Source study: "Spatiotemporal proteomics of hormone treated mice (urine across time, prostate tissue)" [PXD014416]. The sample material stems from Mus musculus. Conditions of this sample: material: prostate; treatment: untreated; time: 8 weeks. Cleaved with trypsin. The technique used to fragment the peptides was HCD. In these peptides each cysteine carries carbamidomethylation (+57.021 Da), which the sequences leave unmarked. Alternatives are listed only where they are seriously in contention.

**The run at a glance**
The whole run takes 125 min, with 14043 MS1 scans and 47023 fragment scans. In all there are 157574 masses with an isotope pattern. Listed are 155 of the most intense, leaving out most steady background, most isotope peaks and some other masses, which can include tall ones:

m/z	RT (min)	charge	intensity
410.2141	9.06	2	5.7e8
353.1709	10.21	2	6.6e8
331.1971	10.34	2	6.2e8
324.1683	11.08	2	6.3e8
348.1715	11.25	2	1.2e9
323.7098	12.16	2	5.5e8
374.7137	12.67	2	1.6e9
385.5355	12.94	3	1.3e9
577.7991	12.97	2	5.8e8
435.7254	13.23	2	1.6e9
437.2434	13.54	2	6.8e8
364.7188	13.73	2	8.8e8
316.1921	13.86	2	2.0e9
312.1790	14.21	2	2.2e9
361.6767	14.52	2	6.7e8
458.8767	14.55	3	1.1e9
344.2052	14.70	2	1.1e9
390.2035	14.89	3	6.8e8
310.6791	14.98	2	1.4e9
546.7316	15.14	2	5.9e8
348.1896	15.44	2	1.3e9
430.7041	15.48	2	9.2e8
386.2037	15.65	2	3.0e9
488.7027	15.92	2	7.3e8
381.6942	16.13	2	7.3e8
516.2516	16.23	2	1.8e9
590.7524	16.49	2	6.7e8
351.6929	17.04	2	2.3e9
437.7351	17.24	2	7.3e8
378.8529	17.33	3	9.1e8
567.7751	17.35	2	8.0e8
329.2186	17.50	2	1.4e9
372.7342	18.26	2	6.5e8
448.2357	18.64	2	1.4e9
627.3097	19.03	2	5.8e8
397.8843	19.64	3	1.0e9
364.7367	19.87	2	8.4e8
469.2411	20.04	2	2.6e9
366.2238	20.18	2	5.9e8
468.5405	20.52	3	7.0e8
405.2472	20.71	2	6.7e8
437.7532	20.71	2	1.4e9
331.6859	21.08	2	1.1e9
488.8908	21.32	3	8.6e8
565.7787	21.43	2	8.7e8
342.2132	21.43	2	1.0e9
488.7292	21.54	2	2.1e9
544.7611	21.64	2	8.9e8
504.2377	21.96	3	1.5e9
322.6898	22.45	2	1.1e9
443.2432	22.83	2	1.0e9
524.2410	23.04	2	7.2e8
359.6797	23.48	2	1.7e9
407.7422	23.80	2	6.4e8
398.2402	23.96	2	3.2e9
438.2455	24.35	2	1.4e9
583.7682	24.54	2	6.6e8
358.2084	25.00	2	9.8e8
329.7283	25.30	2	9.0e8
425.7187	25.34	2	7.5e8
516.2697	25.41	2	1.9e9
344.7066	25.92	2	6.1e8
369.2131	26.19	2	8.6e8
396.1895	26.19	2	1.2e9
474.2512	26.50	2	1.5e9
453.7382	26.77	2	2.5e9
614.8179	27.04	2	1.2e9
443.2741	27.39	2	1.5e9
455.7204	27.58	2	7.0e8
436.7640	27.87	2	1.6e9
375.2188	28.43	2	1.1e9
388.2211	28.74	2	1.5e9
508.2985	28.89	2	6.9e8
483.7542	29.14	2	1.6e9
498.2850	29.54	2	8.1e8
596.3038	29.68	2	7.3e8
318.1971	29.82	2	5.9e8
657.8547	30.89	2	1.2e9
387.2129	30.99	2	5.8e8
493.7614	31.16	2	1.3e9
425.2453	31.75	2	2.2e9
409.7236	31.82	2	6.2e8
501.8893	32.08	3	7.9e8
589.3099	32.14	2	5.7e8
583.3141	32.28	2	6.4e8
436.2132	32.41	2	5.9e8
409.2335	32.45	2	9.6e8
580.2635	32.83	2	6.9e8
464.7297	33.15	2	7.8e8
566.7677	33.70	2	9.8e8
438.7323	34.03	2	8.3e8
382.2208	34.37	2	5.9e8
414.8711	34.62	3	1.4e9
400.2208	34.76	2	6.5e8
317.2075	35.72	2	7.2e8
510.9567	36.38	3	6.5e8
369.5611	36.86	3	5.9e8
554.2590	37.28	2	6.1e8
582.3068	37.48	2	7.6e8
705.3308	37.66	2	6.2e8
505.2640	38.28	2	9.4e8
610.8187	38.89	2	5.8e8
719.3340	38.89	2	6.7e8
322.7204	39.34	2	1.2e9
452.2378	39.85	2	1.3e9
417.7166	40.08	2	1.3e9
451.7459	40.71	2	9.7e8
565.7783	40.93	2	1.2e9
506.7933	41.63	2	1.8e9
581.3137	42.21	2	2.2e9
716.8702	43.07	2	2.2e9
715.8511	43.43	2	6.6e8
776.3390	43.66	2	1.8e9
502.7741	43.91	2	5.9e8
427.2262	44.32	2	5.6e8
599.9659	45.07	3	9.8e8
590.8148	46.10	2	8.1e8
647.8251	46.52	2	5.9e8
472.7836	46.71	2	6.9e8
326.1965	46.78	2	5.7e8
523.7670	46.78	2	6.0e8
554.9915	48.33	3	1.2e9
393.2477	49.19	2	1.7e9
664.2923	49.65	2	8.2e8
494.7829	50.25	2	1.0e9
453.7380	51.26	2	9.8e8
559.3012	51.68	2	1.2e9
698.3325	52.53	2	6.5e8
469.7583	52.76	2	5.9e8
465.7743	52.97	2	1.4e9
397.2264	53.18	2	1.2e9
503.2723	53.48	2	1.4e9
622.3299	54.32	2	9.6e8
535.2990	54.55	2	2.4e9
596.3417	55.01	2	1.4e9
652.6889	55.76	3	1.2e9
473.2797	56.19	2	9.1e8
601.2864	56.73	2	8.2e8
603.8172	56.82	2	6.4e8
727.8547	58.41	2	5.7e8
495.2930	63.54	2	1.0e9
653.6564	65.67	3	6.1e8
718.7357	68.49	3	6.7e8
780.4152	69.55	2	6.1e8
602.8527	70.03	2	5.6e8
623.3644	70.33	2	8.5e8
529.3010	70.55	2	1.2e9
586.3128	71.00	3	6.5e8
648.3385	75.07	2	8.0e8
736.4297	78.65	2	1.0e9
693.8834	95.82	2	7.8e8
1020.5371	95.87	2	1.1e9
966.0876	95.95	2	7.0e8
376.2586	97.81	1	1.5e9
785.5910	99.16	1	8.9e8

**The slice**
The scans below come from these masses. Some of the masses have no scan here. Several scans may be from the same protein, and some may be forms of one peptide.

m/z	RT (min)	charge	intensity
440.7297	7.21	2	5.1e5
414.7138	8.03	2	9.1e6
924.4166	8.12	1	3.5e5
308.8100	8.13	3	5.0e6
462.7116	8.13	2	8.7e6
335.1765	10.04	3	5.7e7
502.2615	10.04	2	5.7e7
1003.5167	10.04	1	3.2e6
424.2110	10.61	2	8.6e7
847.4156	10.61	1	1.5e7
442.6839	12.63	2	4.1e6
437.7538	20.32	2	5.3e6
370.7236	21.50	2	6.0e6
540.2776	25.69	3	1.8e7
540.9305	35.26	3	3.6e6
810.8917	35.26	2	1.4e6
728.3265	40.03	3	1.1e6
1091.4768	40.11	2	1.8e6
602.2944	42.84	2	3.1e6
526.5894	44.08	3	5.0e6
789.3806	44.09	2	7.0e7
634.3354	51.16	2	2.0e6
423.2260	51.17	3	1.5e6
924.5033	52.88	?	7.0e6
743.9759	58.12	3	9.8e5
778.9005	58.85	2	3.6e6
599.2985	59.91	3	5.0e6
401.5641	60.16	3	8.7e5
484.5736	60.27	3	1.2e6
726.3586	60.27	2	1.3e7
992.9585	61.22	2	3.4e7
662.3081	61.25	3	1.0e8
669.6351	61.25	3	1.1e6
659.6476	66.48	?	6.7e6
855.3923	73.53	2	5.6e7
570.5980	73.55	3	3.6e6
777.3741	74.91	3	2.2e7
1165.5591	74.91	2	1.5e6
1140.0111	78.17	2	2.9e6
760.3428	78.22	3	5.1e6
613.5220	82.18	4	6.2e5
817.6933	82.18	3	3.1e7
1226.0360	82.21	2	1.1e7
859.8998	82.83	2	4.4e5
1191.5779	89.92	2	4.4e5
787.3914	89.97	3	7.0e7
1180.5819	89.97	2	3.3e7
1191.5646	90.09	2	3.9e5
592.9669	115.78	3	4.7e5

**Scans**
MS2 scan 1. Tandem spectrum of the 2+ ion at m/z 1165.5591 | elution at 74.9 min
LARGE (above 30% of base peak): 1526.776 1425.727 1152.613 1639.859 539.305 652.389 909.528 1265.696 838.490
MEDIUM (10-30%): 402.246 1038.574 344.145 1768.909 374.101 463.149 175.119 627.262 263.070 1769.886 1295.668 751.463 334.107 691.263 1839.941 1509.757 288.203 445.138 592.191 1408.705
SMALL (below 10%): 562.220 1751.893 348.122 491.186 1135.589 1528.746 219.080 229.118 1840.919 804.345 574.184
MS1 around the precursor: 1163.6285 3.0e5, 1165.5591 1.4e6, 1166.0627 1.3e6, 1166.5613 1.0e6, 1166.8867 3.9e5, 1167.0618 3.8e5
Labelled peaks:
175.119 → y1 +R
288.203 → y2 +L
402.246 → y3 +N
539.305 → y4 +H
652.389 → y5 +L
751.463 → y6 +V
838.490 → y7 +S
909.528 → y8 +A
1038.574 → y9 +E
1152.613 → y10 +N
1265.696 → y11 +L
1425.727 → y12 +C
1526.776 → y13 +T
1639.859 → y14 +L
1768.909 → y15 +E
1839.941 → y16 +A
229.118 → b2 +VE
344.145 → b3 +D
562.220 → b5 +M(ox)A
691.263 → b6 +E
804.345 → b7 +L
1135.589 → y10-NH3
1408.705 → y12-NH3
1509.757 → y13-NH3
627.262 → b6-CH4SO
219.080 → int. M(ox)A
263.070 → int. DM(ox)
334.107 → int. DM(ox)A
348.122 → int. M(ox)AE
463.149 → int. EDM(ox)A
Proposed sequence: VEDM(ox)AELTCLNEASVLHNLR 99%
From: Myosin-11 (Myh11, O08638)

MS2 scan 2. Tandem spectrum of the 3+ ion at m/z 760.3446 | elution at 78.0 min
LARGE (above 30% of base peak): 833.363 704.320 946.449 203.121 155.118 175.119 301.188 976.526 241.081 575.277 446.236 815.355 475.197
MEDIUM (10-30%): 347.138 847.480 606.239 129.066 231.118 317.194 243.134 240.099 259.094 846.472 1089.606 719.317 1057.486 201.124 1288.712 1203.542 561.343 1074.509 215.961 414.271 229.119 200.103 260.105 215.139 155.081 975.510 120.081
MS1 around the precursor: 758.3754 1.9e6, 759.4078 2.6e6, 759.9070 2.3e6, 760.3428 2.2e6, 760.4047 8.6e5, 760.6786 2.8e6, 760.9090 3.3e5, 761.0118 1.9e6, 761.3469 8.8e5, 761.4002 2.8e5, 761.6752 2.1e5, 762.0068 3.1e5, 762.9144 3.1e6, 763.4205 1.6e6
Labelled peaks:
175.119 → y1 +R
317.194 → y3 +AA
446.236 → y4 +E
575.277 → y5 +E
704.320 → y6 +E
833.363 → y7 +E
946.449 → y8 +L
1074.509 → y9 +Q
1203.542 → y10 +E
347.138 → b3 +M(ox)AQ
475.197 → b4 +Q
606.239 → b5 +M
719.317 → b6 +L
815.355 → y7-H2O
1057.486 → y9-NH3
155.081 → b2-CH4SO
200.103 → int. AQ
201.124 → int. LD-CO
215.139 → int. LE-CO
229.119 → int. LD
241.081 → int. EE-H2O
243.134 → int. LE
259.094 → int. EE
260.105 → int. QM
Proposed sequence: M(ox)AQQMLDLEEQLEEEEAAR 99%
From: Myosin-11 (Myh11, O08638)

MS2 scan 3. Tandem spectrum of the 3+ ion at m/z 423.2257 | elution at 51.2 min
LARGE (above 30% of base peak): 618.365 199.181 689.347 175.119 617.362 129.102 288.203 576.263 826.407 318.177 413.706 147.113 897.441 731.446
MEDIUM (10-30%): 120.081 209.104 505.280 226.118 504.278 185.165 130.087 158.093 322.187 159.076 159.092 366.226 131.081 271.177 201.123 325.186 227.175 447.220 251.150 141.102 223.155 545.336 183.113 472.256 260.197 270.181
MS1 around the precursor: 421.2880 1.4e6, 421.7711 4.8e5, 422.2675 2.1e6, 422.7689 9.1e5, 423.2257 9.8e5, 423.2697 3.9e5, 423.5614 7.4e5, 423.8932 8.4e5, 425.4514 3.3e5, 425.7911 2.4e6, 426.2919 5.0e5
Labelled peaks:
175.119 → y1 +R
318.177 → y2 +E(me)
447.220 → y3 +E
576.263 → y4 +E
689.347 → y5 +L
826.407 → y6 +H
413.706 → y6 2+
897.441 → y7 +A
159.076 → b2 +TG
158.093 → y1-NH3
131.081 → a2
270.181 → int. GVL
322.187 → int. LAH
Proposed sequence: TGVLAHLEEE(me)R 85%
From: Myosin-11 (Myh11, O08638)

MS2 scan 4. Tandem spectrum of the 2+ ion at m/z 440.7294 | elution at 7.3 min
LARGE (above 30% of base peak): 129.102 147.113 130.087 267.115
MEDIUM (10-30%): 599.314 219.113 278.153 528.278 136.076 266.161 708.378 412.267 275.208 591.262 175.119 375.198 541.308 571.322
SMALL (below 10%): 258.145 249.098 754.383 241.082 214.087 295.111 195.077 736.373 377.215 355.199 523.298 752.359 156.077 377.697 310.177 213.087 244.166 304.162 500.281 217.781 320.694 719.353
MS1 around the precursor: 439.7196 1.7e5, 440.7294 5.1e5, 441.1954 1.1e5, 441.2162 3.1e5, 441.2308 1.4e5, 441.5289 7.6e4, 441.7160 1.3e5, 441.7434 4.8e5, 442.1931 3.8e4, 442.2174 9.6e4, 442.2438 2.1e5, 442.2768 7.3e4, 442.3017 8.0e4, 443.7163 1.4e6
Labelled peaks:
147.113 → y1 +K
275.208 → y2 +K
412.267 → y3 +H
541.308 → y4 +E
320.694 → y5 2+ +V
241.082 → b2 +(pyro)-QE
129.102 → y1-H2O
130.087 → y1-NH3
523.298 → y4-H2O
213.087 → a2
Proposed sequence: (pyro)-QEVEHKK 99%
From: Myosin-11 (Myh11, O08638)

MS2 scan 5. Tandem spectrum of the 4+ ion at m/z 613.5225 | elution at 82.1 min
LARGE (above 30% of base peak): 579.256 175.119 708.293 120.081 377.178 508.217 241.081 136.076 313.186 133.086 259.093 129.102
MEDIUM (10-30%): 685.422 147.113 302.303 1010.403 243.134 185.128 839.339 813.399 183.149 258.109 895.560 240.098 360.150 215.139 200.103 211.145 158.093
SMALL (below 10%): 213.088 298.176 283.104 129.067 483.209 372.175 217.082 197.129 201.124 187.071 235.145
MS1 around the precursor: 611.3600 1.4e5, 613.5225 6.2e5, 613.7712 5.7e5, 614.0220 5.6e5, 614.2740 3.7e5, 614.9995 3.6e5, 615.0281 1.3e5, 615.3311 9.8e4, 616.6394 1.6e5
Labelled peaks:
175.119 → y1 +R
377.178 → y3 +SD
508.217 → y4 +M
579.256 → y5 +A
708.293 → y6 +E
839.339 → y7 +M
1010.403 → y9 +GN
185.128 → b2 +IA
313.186 → b3 +Q
813.399 → b7
158.093 → y1-NH3
360.150 → y3-NH3
200.103 → int. AQ
215.139 → int. LE-CO
240.098 → int. EQ-H2O
241.081 → int. EE-H2O
243.134 → int. LE
258.109 → int. EQ
259.093 → int. EE
372.175 → int. LEE
Proposed sequence: IAQLEEELEEEQGNMEAMSDR 99%
From: Myosin-11 (Myh11, O08638)

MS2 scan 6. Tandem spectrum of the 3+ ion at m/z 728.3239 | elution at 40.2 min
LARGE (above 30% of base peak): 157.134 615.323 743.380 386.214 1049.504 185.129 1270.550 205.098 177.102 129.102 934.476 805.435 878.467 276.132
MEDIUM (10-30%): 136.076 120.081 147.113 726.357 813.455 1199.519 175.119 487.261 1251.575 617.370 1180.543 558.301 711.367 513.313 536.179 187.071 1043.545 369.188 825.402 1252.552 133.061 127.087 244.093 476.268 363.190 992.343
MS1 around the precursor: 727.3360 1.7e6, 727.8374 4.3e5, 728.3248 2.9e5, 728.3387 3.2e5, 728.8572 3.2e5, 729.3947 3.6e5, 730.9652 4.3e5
Labelled peaks:
175.119 → y1 +R
386.214 → y4 +PGG
487.261 → y5 +T
558.301 → y6 +A
615.323 → y7 +G
743.380 → y8 +Q
244.093 → b2 +DQ
369.188 → y4-NH3
726.357 → y8-NH3
363.190 → y8-H2O 2+
992.343 → b9-H2O
536.179 → int. PCYD
136.076 → imm Y
Proposed sequence: DQGPCYDSSVSSGVQGATPGGR selected as M+1 90%
From: Envelope protein (A0A0A0UEG7)

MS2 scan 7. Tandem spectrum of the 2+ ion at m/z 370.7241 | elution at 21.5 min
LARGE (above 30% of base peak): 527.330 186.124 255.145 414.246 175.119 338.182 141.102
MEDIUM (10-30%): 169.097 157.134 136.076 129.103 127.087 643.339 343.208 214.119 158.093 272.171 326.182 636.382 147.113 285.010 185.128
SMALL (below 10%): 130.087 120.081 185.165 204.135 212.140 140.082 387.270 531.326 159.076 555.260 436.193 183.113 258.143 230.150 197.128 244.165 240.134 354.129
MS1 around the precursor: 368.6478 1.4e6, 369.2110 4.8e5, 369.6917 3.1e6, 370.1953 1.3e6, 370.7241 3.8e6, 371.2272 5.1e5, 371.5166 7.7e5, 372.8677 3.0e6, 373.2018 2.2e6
Labelled peaks:
175.119 → y1 +R
272.171 → y2 +P
343.208 → y3 +A
414.246 → y4 +A
527.330 → y5 +L
214.119 → b2 +NV
158.093 → y1-NH3
255.145 → y2-NH3
326.182 → y3-NH3
186.124 → a2
141.102 → int. AP-CO
157.134 → int. LA-CO
169.097 → int. AP
185.128 → int. LA
240.134 → int. AAP
Proposed sequence: NVLAAPR 99%
From: Polymerase (RNA) II (DNA directed) polypeptide M (Polr2m, A0A3B2WBC6)

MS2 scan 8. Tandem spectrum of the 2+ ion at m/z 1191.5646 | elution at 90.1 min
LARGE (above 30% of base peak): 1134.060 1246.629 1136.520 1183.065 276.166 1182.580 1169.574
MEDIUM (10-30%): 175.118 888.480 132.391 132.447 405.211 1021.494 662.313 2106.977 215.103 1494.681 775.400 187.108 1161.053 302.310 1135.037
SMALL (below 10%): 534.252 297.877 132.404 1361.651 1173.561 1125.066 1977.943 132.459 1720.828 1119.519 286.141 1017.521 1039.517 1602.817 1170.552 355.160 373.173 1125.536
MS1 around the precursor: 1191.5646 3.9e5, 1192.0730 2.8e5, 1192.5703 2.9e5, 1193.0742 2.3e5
Labelled peaks: none made
Proposed sequence: unknown

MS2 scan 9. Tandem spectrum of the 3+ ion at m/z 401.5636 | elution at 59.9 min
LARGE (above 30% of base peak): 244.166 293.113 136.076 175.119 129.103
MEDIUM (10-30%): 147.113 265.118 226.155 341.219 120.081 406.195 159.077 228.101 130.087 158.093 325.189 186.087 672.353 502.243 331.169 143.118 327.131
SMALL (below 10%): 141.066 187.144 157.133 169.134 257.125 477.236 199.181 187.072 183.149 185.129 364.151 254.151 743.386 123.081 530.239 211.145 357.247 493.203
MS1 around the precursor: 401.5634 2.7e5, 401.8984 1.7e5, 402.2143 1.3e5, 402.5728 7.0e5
Labelled peaks:
147.113 → y1 +K
244.166 → y2 +P
357.247 → y3 +I
293.113 → b2 +YE
406.195 → b3 +I
129.103 → y1-H2O
130.087 → y1-NH3
226.155 → y2-H2O
265.118 → a2
157.133 → int. LA-CO
158.093 → int. AN-CO
183.149 → int. IP-CO
185.129 → int. LA
186.087 → int. AN
211.145 → int. IP
257.125 → int. AAN
136.076 → imm Y
Proposed sequence: YEILAANAIPK 99%
From: Myosin-11 (Myh11, O08638)

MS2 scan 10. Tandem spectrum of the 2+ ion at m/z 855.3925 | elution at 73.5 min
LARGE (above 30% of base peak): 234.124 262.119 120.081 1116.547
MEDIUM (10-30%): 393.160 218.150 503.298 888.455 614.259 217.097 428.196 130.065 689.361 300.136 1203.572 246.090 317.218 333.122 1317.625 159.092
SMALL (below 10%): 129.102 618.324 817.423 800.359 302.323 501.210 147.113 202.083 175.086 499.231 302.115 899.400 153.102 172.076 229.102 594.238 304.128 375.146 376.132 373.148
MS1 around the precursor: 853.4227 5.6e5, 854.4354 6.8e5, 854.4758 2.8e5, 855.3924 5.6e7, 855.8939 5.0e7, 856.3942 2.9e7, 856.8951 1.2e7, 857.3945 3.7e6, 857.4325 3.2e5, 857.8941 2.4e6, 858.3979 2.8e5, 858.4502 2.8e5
Labelled peaks:
147.113 → y1 +K
218.150 → y2 +A
317.218 → y3 +V
503.298 → y4 +W
618.324 → y5 +D
689.361 → y6 +A
817.423 → y7 +Q
888.455 → y8 +A
1116.547 → y10 +PM
1203.572 → y11 +S
1317.625 → y12 +N
262.119 → b2 +NF
393.160 → b3 +M
594.238 → b5 +NS
129.102 → y1-H2O
375.146 → b3-H2O
376.132 → b3-NH3
234.124 → a2
202.083 → int. NS
229.102 → int. PM
246.090 → int. MN
300.136 → int. PMA
302.115 → int. DW
333.122 → int. MNS
373.148 → int. ADW
428.196 → int. PMAQ
499.231 → int. PMAQA
501.210 → int. QADW
614.259 → int. PMAQAD
120.081 → imm F
159.092 → imm W
Proposed sequence: NFMNSPMAQADWVAK 99%
From: Myosin-11 (Myh11, O08638)

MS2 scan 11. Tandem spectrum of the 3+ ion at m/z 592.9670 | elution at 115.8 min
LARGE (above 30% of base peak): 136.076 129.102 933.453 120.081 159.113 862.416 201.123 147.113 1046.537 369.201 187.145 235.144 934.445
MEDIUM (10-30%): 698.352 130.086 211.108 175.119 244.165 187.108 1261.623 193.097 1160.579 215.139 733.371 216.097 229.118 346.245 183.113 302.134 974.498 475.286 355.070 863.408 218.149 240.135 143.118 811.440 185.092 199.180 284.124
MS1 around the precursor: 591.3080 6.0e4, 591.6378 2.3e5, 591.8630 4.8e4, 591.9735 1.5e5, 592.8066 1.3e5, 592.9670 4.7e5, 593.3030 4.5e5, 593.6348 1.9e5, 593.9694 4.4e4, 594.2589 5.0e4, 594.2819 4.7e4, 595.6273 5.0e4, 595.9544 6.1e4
Labelled peaks:
147.113 → y1 +K
218.149 → y2 +A
346.245 → y3 +K
475.286 → y4 +E
733.371 → y6 +EE
862.416 → y7 +E
933.453 → y8 +A
1046.537 → y9 +L
1160.579 → y10 +N
1261.623 → y11 +T
187.108 → b2 +VS
302.134 → b3 +D
129.102 → y1-H2O
130.086 → y1-NH3
201.123 → y2-NH3
284.124 → b3-H2O
159.113 → a2
187.145 → int. LT-CO
215.139 → int. LT
216.097 → int. TN
229.118 → int. DL
Proposed sequence: VSDLTTNLAEEEEKAK 99%
From: Myosin-11 (Myh11, O08638)

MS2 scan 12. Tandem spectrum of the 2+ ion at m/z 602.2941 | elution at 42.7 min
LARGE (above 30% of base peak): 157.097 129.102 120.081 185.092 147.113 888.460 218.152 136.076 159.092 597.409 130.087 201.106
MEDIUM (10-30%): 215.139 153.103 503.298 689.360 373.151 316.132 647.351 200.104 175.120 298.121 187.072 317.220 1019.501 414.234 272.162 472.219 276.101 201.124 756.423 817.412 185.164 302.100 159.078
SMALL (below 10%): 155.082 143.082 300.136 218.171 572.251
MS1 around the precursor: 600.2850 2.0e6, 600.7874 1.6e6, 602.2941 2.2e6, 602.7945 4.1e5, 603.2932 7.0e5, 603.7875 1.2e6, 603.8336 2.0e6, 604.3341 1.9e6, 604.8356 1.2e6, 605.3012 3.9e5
Relative to scan 10, this peptide measures about 506.20 Da lighter. Shared peaks include that scan's y1, y2, y3, y4, y6, y7 and y8.
Labelled peaks:
147.113 → y1 +K
218.152 → y2 +A
317.220 → y3 +V
503.298 → y4 +W
689.360 → y6 +AD
817.412 → y7 +Q
888.460 → y8 +A
1019.501 → y9 +M
185.092 → b2 +SP
316.132 → b3 +M
129.102 → y1-H2O
130.087 → y1-NH3
201.124 → y2-NH3
298.121 → b3-H2O
157.097 → a2
159.078 → int. AD-CO
187.072 → int. AD
200.104 → int. AQ
300.136 → int. PMA
373.151 → int. ADW
472.219 → int. ADWV
159.092 → imm W
Proposed sequence: SPMAQADWVAK 99%
From: Myosin-11 (Myh11, O08638)

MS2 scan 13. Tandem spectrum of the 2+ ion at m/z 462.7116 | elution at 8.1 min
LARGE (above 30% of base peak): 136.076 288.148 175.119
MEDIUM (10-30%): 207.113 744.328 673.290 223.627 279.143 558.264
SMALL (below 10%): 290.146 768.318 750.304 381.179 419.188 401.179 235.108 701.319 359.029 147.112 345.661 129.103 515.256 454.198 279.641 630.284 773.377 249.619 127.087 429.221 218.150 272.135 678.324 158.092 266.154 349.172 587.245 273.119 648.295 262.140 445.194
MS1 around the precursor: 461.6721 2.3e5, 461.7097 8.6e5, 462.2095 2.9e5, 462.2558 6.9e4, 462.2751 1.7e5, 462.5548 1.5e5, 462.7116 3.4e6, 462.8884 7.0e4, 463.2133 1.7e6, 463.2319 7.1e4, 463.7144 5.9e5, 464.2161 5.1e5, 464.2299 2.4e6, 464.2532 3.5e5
Labelled peaks:
175.119 → y1 +R
290.146 → y2 +D
288.148 → y4 2+ +ER
345.661 → y5 2+ +D
381.179 → y6 2+ +A
235.108 → b2 +YA
750.304 → b6
158.092 → y1-NH3
272.135 → y2-H2O
273.119 → y2-NH3
429.221 → y3-NH3
558.264 → y4-NH3
279.143 → y4-H2O 2+
673.290 → y5-NH3
744.328 → y6-NH3
207.113 → a2
454.198 → p-NH3 2+
401.179 → int. DER
136.076 → imm Y
Proposed sequence: YADERDR 99%
From: Myosin-11 (Myh11, O08638)

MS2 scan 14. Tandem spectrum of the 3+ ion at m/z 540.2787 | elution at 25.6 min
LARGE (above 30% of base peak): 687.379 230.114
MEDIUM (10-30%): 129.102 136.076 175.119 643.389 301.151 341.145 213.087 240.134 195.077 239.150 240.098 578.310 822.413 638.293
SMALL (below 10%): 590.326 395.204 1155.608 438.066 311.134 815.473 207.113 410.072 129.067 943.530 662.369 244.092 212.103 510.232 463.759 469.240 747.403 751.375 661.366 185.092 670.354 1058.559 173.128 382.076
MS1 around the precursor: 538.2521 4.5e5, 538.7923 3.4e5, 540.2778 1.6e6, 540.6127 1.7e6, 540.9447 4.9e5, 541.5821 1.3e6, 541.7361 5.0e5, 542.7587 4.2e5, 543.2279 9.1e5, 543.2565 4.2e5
Labelled peaks:
175.119 → y1 +R
590.326 → y6
687.379 → y7 +P
815.473 → y8 +K
943.530 → y9 +Q
1058.559 → y10 +D
1155.608 → y11 +P
578.310 → y11 2+
230.114 → b2 +TQ
301.151 → b3 +A
670.354 → y7-NH3
463.759 → y9-NH3 2+
212.103 → b2-H2O
213.087 → b2-NH3
244.092 → int. DQ
341.145 → int. PDQ
469.240 → int. PDQK
136.076 → imm Y
Proposed sequence: TQAYPDQKPGTSGLR 99%
From: Phosphoglucomutase-1 (Pgm1, Q9D0F9)

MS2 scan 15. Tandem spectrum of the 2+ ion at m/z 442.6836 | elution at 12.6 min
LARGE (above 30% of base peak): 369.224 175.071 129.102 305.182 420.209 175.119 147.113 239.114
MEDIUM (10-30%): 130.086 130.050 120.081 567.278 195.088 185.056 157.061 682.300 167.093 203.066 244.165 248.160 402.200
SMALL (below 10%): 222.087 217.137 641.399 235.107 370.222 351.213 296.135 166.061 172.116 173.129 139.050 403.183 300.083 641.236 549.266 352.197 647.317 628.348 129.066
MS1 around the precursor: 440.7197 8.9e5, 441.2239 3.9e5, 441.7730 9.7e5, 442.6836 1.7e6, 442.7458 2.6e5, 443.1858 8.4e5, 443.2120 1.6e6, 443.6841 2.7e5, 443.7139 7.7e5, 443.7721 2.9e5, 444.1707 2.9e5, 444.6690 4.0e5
Labelled peaks:
147.113 → y1 +K
248.160 → y2 +T
305.182 → y3 +G
420.209 → y4 +N(deam)
567.278 → y5 +F
682.300 → y6 +D
203.066 → b2 +DS
129.102 → y1-H2O
130.086 → y1-NH3
402.200 → y4-H2O
403.183 → y4-NH3
549.266 → y5-H2O
185.056 → b2-H2O
300.083 → b3-H2O
175.071 → a2
120.081 → imm F
Proposed sequence: DSDFN(deam)GTK 99%
From: Myosin-11 (Myh11, O08638)

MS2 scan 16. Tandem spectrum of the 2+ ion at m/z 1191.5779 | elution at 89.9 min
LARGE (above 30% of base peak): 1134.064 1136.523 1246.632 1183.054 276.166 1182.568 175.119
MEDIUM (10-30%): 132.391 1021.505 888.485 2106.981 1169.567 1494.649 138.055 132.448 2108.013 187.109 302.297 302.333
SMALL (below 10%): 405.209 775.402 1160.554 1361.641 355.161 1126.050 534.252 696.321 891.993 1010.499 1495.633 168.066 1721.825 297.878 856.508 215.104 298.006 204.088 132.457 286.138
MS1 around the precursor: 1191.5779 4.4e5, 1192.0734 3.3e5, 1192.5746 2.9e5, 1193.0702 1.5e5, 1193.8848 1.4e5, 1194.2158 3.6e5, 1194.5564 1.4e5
Labelled peaks: none made
Proposed sequence: no confident match

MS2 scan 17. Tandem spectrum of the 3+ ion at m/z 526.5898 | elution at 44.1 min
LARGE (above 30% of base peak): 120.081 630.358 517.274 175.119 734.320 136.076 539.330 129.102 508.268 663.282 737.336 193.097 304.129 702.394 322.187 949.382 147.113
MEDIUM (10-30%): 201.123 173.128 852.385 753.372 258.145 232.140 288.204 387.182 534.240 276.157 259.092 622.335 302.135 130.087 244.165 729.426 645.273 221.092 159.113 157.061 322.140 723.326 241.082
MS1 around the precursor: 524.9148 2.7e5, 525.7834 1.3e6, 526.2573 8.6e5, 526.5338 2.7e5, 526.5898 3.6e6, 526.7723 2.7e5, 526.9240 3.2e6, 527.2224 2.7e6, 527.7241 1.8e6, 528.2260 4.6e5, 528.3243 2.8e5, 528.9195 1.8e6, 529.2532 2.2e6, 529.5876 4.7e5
Against scan 11, the neutral mass is about 199.13 Da lighter. Shared peaks include scan 11's b3 and y1. Moved by the same mass: scan 11's y4 to 276.157 (y2 here), y6 to 534.240 (y4 here), y7 to 663.282 (y5 here), y8 to 734.320 (y6 here).
Labelled peaks:
147.113 → y1 +K
276.157 → y2 +E
534.240 → y4 +EE
663.282 → y5 +E
734.320 → y6 +A
302.135 → b3 +VSD
129.102 → y1-H2O
130.087 → y1-NH3
258.145 → y2-H2O
645.273 → y5-H2O
159.113 → a2
Proposed sequence: VSDLTTNLAEEEEK 90%
From: Myosin-11 (Myh11, O08638)
Probably mixed in: GYTVLGVEGR, charge 2, m/z 525.78; its peaks: y1 175.119, b2 221.092, y2 232.140, b3 322.140, y5 517.274, y6 630.358, y7 729.426

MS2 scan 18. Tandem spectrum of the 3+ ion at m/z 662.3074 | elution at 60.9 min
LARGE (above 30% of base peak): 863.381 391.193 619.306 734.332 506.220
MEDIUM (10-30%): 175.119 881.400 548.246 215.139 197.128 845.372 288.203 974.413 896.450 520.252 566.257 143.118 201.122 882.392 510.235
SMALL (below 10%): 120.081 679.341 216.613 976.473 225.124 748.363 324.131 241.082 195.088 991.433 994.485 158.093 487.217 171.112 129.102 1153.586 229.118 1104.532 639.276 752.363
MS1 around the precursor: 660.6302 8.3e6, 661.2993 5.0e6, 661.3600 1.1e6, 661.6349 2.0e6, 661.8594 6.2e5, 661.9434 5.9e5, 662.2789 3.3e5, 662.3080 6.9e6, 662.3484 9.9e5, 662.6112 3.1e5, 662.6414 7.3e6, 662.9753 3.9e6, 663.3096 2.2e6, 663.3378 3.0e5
Labelled peaks:
175.119 → y1 +R
391.193 → y3 +SE
506.220 → y4 +D
619.306 → y5 +L
734.332 → y6 +D
863.381 → y7 +E
991.433 → y8 +Q
566.257 → b5
679.341 → b6 +I
881.400 → b8 +SD
994.485 → b9 +L
158.093 → y1-NH3
845.372 → y7-H2O
974.413 → y8-NH3
487.217 → y8-H2O 2+
225.124 → b2-H2O
548.246 → b5-H2O
748.363 → b7-H2O
976.473 → b9-H2O
215.139 → a2
195.088 → int. GH
201.122 → int. IS
229.118 → int. DL
324.131 → int. EGH
Proposed sequence: ELEGHISDLQEDLDSER 99%
From: Myosin-11 (Myh11, O08638)

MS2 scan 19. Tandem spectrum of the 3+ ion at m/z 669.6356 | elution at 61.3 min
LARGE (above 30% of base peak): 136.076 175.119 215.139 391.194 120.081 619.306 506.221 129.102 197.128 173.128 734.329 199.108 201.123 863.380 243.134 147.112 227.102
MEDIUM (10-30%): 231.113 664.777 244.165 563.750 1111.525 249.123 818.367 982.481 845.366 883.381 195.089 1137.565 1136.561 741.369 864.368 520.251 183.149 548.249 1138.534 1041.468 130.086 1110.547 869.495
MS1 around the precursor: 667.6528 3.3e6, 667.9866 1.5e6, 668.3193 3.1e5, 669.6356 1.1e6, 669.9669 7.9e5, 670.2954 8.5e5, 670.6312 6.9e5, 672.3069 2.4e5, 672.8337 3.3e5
Relative to scan 18, the neutral mass is about 21.98 Da heavier. Recurring here: scan 18's y1, y3, y4, y5, y6 and y7.
Labelled peaks:
175.119 → y1 +R
391.194 → y3 +SE
506.221 → y4 +D
619.306 → y5 +L
734.329 → y6 +D
863.380 → y7 +E
664.777 → y11 2+
818.367 → y14 2+ +GHI
243.134 → b2 +EL
845.366 → y7-H2O
548.249 → b5-H2O
215.139 → a2
173.128 → int. IS-CO
195.089 → int. GH
201.123 → int. IS
Proposed sequence: ELEGHISDLQEDLDSER + a sodium ion in place of a proton (+21.982 Da) (site open) 90%
From: Myosin-11 (Myh11, O08638)

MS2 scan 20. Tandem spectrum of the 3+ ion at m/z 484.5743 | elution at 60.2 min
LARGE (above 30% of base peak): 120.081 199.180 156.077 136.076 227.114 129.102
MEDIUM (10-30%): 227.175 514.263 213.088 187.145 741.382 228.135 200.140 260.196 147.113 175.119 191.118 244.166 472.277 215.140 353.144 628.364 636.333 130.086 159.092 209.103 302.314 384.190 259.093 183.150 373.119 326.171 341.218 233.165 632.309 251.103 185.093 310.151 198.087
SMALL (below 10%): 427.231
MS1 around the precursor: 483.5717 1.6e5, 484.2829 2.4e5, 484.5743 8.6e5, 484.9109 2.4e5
Labelled peaks:
147.113 → y1 +K
260.196 → y2 +L
472.277 → y4 +PD
632.309 → y5 +C
215.140 → b2 +TI
129.102 → y1-H2O
130.086 → y1-NH3
326.171 → b3-H2O
187.145 → a2
373.119 → int. CPD
136.076 → imm Y
Proposed sequence: TIEEYAICPDLK 90%
From: Phosphoglucomutase-1 (Pgm1, Q9D0F9)

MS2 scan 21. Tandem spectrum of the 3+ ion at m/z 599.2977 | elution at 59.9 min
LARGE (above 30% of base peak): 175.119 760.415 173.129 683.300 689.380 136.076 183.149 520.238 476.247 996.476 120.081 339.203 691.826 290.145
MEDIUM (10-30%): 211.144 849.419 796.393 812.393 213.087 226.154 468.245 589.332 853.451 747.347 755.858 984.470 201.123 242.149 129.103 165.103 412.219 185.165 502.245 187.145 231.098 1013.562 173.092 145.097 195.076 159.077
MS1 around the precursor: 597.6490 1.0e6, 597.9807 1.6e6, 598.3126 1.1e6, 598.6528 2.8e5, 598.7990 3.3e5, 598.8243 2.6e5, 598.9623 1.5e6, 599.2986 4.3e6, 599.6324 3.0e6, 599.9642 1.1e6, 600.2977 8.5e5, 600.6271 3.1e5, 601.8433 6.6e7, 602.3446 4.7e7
Labelled peaks:
175.119 → y1 +R
290.145 → y2 +D
520.238 → y4 +TE
683.300 → y5 +Y
796.393 → y6 +L
984.470 → y8 +ST
231.098 → b2 +ET
213.087 → b2-H2O
339.203 → int. PLQ
468.245 → int. PLQE
136.076 → imm Y
Proposed sequence: ETIPLQESTLYTEDR selected as M+1 90%
From: Palmitoyl-protein thioesterase 1 (Ppt1, O88531)

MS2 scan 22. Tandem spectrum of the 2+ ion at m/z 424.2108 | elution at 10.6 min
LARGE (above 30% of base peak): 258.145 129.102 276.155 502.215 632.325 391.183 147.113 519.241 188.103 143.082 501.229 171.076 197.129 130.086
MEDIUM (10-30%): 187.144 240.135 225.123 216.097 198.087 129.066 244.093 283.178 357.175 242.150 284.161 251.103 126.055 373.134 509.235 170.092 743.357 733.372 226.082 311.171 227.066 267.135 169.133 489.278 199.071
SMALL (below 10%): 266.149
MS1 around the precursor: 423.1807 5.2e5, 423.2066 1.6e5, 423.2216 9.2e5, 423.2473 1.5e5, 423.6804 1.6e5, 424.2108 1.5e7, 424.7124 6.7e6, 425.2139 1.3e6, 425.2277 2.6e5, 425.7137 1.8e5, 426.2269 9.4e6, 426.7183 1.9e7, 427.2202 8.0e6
Labelled peaks:
147.113 → y1 +K
276.155 → y2 +E
391.183 → y3 +D
519.241 → y4 +Q
632.325 → y5 +L
733.372 → y6 +T
216.097 → b2 +NT
129.102 → y1-H2O
130.086 → y1-NH3
258.145 → y2-H2O
501.229 → y4-H2O
502.215 → y4-NH3
198.087 → b2-H2O
199.071 → b2-NH3
311.171 → b3-H2O
188.103 → a2
242.150 → int. LQ
244.093 → int. QD
357.175 → int. LQD
373.134 → int. QDE
Proposed sequence: NTLQDEK 99%
From: Myosin-11 (Myh11, O08638)

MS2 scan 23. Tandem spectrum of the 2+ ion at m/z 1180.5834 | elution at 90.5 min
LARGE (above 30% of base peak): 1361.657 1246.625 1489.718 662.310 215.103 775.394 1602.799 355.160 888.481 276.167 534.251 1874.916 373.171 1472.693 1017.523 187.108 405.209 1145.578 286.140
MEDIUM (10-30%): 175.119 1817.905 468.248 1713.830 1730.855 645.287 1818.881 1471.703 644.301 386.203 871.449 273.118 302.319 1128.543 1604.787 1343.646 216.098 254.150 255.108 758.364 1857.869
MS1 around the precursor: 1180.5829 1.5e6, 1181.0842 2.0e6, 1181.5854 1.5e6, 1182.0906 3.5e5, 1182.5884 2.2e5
Labelled peaks:
175.119 → y1 +R
276.167 → y2 +T
405.209 → y3 +E
534.251 → y4 +E
662.310 → y5 +Q
775.394 → y6 +L
888.481 → y7 +L
1017.523 → y8 +E
1145.578 → y9 +Q
1246.625 → y10 +T
1361.657 → y11 +D
1489.718 → y12 +Q
1602.799 → y13 +L
1730.855 → y14 +Q
1817.905 → y15 +S
1874.916 → y16 +G
215.103 → b2 +DV
286.140 → b3 +A
373.171 → b4 +S
758.364 → b8
871.449 → b9 +L
1343.646 → b13
1472.693 → b14 +E
644.301 → y5-H2O
645.287 → y5-NH3
1128.543 → y9-NH3
1471.703 → y12-H2O
1713.830 → y14-NH3
1857.869 → y16-NH3
355.160 → b4-H2O
468.248 → b5-H2O
187.108 → a2
216.098 → int. SQ
255.108 → int. GSQ-H2O
273.118 → int. GSQ
386.203 → int. LGSQ
Proposed sequence: DVASLGSQLQDTQELLQEETR 99%
From: Myosin-11 (Myh11, O08638)

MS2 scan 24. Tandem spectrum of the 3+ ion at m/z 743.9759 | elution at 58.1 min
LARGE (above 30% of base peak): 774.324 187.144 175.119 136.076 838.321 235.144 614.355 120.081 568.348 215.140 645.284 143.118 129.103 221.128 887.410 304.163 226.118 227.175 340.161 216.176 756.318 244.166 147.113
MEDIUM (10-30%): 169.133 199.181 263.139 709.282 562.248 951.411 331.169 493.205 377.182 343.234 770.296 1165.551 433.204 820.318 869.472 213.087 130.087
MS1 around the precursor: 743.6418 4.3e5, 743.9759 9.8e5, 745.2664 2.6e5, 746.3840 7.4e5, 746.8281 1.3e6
Labelled peaks:
175.119 → y1 +R
304.163 → y2 +E
433.204 → y3 +E
562.248 → y4 +E
709.282 → y5 +M(ox)
838.321 → y6 +E
951.411 → y7 +I
263.139 → b2 +VY
377.182 → b3 +N
645.284 → y5-CH4SO
774.324 → y6-CH4SO
820.318 → y6-H2O
887.410 → y7-CH4SO
235.144 → a2
340.161 → int. NPQ
136.076 → imm Y
Proposed sequence: VYNPQNAEDDMIEM(ox)EEER selected as M+2 95%
From: Nucleobindin-2 (Nucb2, P81117)

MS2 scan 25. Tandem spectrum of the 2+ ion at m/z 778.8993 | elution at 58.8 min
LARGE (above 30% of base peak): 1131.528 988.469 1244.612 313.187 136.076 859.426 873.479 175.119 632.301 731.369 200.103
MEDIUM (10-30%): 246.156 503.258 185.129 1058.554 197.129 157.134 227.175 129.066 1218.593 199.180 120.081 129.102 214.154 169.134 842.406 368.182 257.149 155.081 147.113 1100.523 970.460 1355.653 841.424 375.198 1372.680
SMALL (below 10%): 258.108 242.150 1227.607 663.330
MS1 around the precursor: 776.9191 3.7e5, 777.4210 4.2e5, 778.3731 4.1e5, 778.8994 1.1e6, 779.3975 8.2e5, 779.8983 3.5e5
Labelled peaks:
175.119 → y1 +R
246.156 → y2 +A
375.198 → y3 +E
503.258 → y4 +Q
632.301 → y5 +E
731.369 → y6 +V
859.426 → y7 +Q
988.469 → y8 +E
1131.528 → y9 +E(me)
1244.612 → y10 +L
1372.680 → y11 +Q
185.129 → b2 +IA
313.187 → b3 +Q
841.424 → y7-H2O
842.406 → y7-NH3
970.460 → y8-H2O
1355.653 → y11-NH3
157.134 → a2
200.103 → int. AQ
214.154 → int. QL-CO
242.150 → int. QL
257.149 → int. LE(me)
258.108 → int. EQ
Proposed sequence: IAQLE(me)EQVEQEAR 90%
From: Myosin-11 (Myh11, O08638)

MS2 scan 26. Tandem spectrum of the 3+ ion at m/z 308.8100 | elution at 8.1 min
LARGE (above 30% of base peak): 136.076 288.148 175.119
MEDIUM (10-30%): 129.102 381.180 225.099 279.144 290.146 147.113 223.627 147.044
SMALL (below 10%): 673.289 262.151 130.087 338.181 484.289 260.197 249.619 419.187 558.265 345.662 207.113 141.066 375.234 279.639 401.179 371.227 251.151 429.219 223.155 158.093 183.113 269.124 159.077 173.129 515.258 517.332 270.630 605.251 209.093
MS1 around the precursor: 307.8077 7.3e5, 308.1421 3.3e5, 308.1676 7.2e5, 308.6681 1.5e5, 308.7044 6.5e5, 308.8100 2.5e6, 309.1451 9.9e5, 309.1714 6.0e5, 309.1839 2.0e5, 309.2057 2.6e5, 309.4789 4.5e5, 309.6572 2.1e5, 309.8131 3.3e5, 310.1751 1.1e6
Same neutral mass as scan 13, in a different charge state and at about the same time. The peaks in common include that scan's y1, y2, y4 2+, y5 2+ and y6 2+.
Labelled peaks:
175.119 → y1 +R
290.146 → y2 +D
223.627 → y3 2+ +R
288.148 → y4 2+ +E
345.662 → y5 2+ +D
381.180 → y6 2+ +A
158.093 → y1-NH3
429.219 → y3-NH3
558.265 → y4-NH3
279.144 → y4-H2O 2+
279.639 → y4-NH3 2+
673.289 → y5-NH3
207.113 → a2
401.179 → int. DER
136.076 → imm Y
Proposed sequence: YADERDR 99%
From: Myosin-11 (Myh11, O08638)

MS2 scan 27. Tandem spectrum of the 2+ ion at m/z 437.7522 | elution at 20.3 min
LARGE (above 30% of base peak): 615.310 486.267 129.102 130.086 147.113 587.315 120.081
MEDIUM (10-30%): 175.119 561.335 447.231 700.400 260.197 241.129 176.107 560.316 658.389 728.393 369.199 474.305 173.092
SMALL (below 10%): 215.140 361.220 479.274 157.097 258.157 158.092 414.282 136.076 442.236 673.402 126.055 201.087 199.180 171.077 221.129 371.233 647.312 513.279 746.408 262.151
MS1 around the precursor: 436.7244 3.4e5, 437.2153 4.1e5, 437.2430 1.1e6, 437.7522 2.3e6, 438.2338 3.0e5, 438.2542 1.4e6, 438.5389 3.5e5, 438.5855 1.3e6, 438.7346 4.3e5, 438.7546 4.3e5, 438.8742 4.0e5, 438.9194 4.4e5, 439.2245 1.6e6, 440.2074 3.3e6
Labelled peaks:
147.113 → y1 +K
260.197 → y2 +L
258.157 → b2 +TR
486.267 → b4 +LD
615.310 → b5 +E
728.393 → b6 +L
129.102 → y1-H2O
130.086 → y1-NH3
241.129 → b2-NH3
587.315 → a5
700.400 → a6
Proposed sequence: TRLDELK 99%
From: Nucleobindin-2 (Nucb2, P81117)

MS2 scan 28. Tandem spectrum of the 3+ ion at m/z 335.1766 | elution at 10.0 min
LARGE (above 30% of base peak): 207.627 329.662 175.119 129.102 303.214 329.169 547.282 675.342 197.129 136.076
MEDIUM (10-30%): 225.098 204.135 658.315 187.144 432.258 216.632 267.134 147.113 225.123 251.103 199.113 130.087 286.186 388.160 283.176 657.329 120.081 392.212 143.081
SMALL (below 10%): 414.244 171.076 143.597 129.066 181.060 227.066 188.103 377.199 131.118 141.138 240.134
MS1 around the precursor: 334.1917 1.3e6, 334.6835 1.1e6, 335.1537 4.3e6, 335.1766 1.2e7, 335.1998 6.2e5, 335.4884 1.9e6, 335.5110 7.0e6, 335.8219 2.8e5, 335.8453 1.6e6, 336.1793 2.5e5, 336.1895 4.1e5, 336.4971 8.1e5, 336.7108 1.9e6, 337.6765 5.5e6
Against scan 22, this peptide measures about 156.10 Da heavier. Moved by the same mass: scan 22's y1 to 303.214 (y2 here), y2 to 432.258 (y3 here), y3 to 547.282 (y4 here), y4 to 675.342 (y5 here).
Labelled peaks:
175.119 → y1 +R
303.214 → y2 +K
432.258 → y3 +E
216.632 → y3 2+
547.282 → y4 +D
675.342 → y5 +Q
286.186 → y2-NH3
143.597 → y2-NH3 2+
414.244 → y3-H2O
207.627 → y3-H2O 2+
657.329 → y5-H2O
658.315 → y5-NH3
329.662 → y5-NH3 2+
188.103 → a2
Proposed sequence: NTLQDEKR 99%
From: Myosin-11 (Myh11, O08638)

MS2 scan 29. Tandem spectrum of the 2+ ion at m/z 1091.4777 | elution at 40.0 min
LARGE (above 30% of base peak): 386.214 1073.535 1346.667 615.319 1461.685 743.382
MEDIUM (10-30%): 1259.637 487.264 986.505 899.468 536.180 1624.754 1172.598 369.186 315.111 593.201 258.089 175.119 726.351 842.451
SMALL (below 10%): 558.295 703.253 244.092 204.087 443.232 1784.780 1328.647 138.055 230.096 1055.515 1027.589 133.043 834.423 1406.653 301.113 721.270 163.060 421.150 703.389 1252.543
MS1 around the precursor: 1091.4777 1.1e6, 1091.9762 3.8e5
Labelled peaks:
175.119 → y1 +R
386.214 → y4 +PGG
487.264 → y5 +T
558.295 → y6 +A
615.319 → y7 +G
743.382 → y8 +Q
842.451 → y9 +V
899.468 → y10 +G
986.505 → y11 +S
1073.535 → y12 +S
1172.598 → y13 +V
1259.637 → y14 +S
1346.667 → y15 +S
1461.685 → y16 +D
1624.754 → y17 +Y
1784.780 → y18 +C
244.092 → b2 +DQ
301.113 → b3 +G
721.270 → b6 +PCY
369.186 → y4-NH3
726.351 → y8-NH3
1055.515 → y12-H2O
1328.647 → y15-H2O
703.253 → b6-H2O
230.096 → int. PC-CO
258.089 → int. PC
315.111 → int. GPC
536.180 → int. PCYD
133.043 → imm C(cam)
Proposed sequence: DQGPCYDSSVSSGVQGATPGGR 99%
From: Envelope protein (A0A0A0UEG7)

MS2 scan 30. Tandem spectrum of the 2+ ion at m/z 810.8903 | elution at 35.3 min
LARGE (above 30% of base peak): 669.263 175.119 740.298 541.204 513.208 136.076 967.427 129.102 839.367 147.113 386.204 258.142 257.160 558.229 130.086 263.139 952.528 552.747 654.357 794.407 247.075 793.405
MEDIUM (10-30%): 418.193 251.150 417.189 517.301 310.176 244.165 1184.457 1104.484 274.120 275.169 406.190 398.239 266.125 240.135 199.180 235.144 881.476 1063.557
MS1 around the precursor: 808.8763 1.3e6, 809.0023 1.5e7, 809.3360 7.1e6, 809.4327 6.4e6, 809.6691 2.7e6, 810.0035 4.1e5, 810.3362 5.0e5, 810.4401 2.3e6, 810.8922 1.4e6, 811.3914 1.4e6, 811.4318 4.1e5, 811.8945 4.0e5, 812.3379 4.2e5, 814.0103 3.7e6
Labelled peaks:
147.113 → y1 +K
275.169 → y2 +Q
517.301 → y4 +LE
654.357 → y5 +H
881.476 → y7 +VQ
952.528 → y8 +A
541.204 → b4
669.263 → b5 +Q
740.298 → b6 +A
839.367 → b7 +V
967.427 → b8 +Q
1104.484 → b9 +H
552.747 → b9 2+
129.102 → y1-H2O
130.086 → y1-NH3
257.160 → y2-H2O
258.142 → y2-NH3
386.204 → y3-H2O
1063.557 → y9-NH3
513.208 → a4
251.150 → int. HL
266.125 → int. HQ
558.229 → int. EYHQ
136.076 → imm Y
Proposed sequence: (pyro)-QEYHQAVQHLEQK 99%
From: Nucleobindin-2 (Nucb2, P81117)

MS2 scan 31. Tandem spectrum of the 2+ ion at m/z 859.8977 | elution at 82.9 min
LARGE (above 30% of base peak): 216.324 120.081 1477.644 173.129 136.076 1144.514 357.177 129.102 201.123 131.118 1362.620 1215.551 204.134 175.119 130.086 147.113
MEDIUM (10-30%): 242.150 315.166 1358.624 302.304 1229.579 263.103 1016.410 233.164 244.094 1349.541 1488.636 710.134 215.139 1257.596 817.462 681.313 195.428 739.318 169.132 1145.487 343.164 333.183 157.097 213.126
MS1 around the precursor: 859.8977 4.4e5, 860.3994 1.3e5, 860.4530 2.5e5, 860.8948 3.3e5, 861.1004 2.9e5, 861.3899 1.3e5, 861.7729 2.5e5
Labelled peaks:
147.113 → y1 +K
204.134 → y2 +G
1144.514 → y10
1215.551 → y11 +A
1362.620 → y12 +F
1477.644 → y13 +D
739.318 → y13 2+
242.150 → b2 +LQ
357.177 → b3 +D
129.102 → y1-H2O
130.086 → y1-NH3
315.166 → y3-H2O
215.139 → int. TI
244.094 → int. QD
263.103 → int. DF
120.081 → imm F
Proposed sequence: LQDFASTIEVMEEGK + a sodium ion in place of a proton (+21.982 Da) (site open) 90%
From: Myosin-11 (Myh11, O08638)

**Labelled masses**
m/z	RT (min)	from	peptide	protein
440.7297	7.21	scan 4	(pyro)-QEVEHKK	Myh11
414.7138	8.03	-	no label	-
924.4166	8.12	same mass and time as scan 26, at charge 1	YADERDR	Myh11
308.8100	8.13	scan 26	YADERDR	Myh11
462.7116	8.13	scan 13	YADERDR	Myh11
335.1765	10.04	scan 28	NTLQDEKR	Myh11
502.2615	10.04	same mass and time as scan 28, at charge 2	NTLQDEKR	Myh11
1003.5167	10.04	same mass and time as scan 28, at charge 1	NTLQDEKR	Myh11
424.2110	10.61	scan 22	NTLQDEK	Myh11
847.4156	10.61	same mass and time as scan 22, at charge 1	NTLQDEK	Myh11
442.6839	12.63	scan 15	DSDFN(deam)GTK	Myh11
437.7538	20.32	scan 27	TRLDELK	Nucb2
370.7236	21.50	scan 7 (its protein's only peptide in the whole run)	NVLAAPR	Polr2m (rests on one peptide)
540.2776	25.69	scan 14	TQAYPDQKPGTSGLR	Pgm1
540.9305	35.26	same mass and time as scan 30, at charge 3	(pyro)-QEYHQAVQHLEQK	Nucb2
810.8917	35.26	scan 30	(pyro)-QEYHQAVQHLEQK	Nucb2
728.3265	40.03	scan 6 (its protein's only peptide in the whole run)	DQGPCYDSSVSSGVQGATPGGR selected as M+1	Envelope protein (A0A0A0UEG7) (rests on one peptide)
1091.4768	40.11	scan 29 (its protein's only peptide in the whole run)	DQGPCYDSSVSSGVQGATPGGR	Envelope protein (A0A0A0UEG7) (rests on one peptide)
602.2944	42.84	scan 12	SPMAQADWVAK	Myh11
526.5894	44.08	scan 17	VSDLTTNLAEEEEK	Myh11
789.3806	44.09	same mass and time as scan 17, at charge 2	VSDLTTNLAEEEEK	Myh11
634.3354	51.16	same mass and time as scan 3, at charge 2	TGVLAHLEEE(me)R	Myh11
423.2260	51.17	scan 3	TGVLAHLEEE(me)R	Myh11
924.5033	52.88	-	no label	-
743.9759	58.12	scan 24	VYNPQNAEDDMIEM(ox)EEER selected as M+2	Nucb2
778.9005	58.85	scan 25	IAQLE(me)EQVEQEAR	Myh11
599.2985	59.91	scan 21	ETIPLQESTLYTEDR selected as M+1	Ppt1
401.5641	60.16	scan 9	YEILAANAIPK	Myh11
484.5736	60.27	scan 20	TIEEYAICPDLK	Pgm1
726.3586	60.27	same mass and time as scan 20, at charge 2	TIEEYAICPDLK	Pgm1
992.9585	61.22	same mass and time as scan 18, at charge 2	ELEGHISDLQEDLDSER	Myh11
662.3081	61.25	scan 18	ELEGHISDLQEDLDSER	Myh11
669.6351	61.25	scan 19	ELEGHISDLQEDLDSER + a sodium ion in place of a proton (+21.982 Da) (site open)	Myh11
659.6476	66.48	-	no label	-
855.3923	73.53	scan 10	NFMNSPMAQADWVAK	Myh11
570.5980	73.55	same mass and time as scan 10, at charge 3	NFMNSPMAQADWVAK	Myh11
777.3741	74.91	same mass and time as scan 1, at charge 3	VEDM(ox)AELTCLNEASVLHNLR	Myh11
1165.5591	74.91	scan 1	VEDM(ox)AELTCLNEASVLHNLR	Myh11
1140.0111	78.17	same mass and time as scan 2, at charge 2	M(ox)AQQMLDLEEQLEEEEAAR	Myh11
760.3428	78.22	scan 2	M(ox)AQQMLDLEEQLEEEEAAR	Myh11
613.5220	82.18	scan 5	IAQLEEELEEEQGNMEAMSDR	Myh11
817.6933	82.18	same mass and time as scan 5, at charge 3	IAQLEEELEEEQGNMEAMSDR	Myh11
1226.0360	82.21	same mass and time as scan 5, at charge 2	IAQLEEELEEEQGNMEAMSDR	Myh11
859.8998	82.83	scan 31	LQDFASTIEVMEEGK + a sodium ion in place of a proton (+21.982 Da) (site open)	Myh11
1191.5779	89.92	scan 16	no label	-
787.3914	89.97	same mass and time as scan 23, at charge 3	DVASLGSQLQDTQELLQEETR	Myh11
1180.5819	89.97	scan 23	DVASLGSQLQDTQELLQEETR	Myh11
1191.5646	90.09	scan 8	no label	-
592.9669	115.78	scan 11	VSDLTTNLAEEEEKAK	Myh11

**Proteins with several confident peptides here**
- Scans 1, 2, 3, 4, 5, 9, 10, 11, 12, 13, 15, 17, 18, 19, 22, 23, 25, 26, 28 and 31: 18 peptides of Myosin-11 (Myh11, O08638). These scans cover residues 19-33, 87-106, 728-738, 772-782, 948-966, 1008-1023, 1115-1131, 1248-1254, 1309-1329, 1380-1394, 1467-1473, 1725-1732, 1738-1758, 1823-1835 and 1962-1969 of its 1972 residues.
- Scans 14 and 20: 2 peptides of Phosphoglucomutase-1 (Pgm1, Q9D0F9). These scans cover residues 9-23 and 153-164 of its 562 residues.
- Scans 24, 27 and 30: 3 peptides of Nucleobindin-2 (Nucb2, P81117). These scans cover residues 101-107, 277-294 and 387-399 of its 420 residues.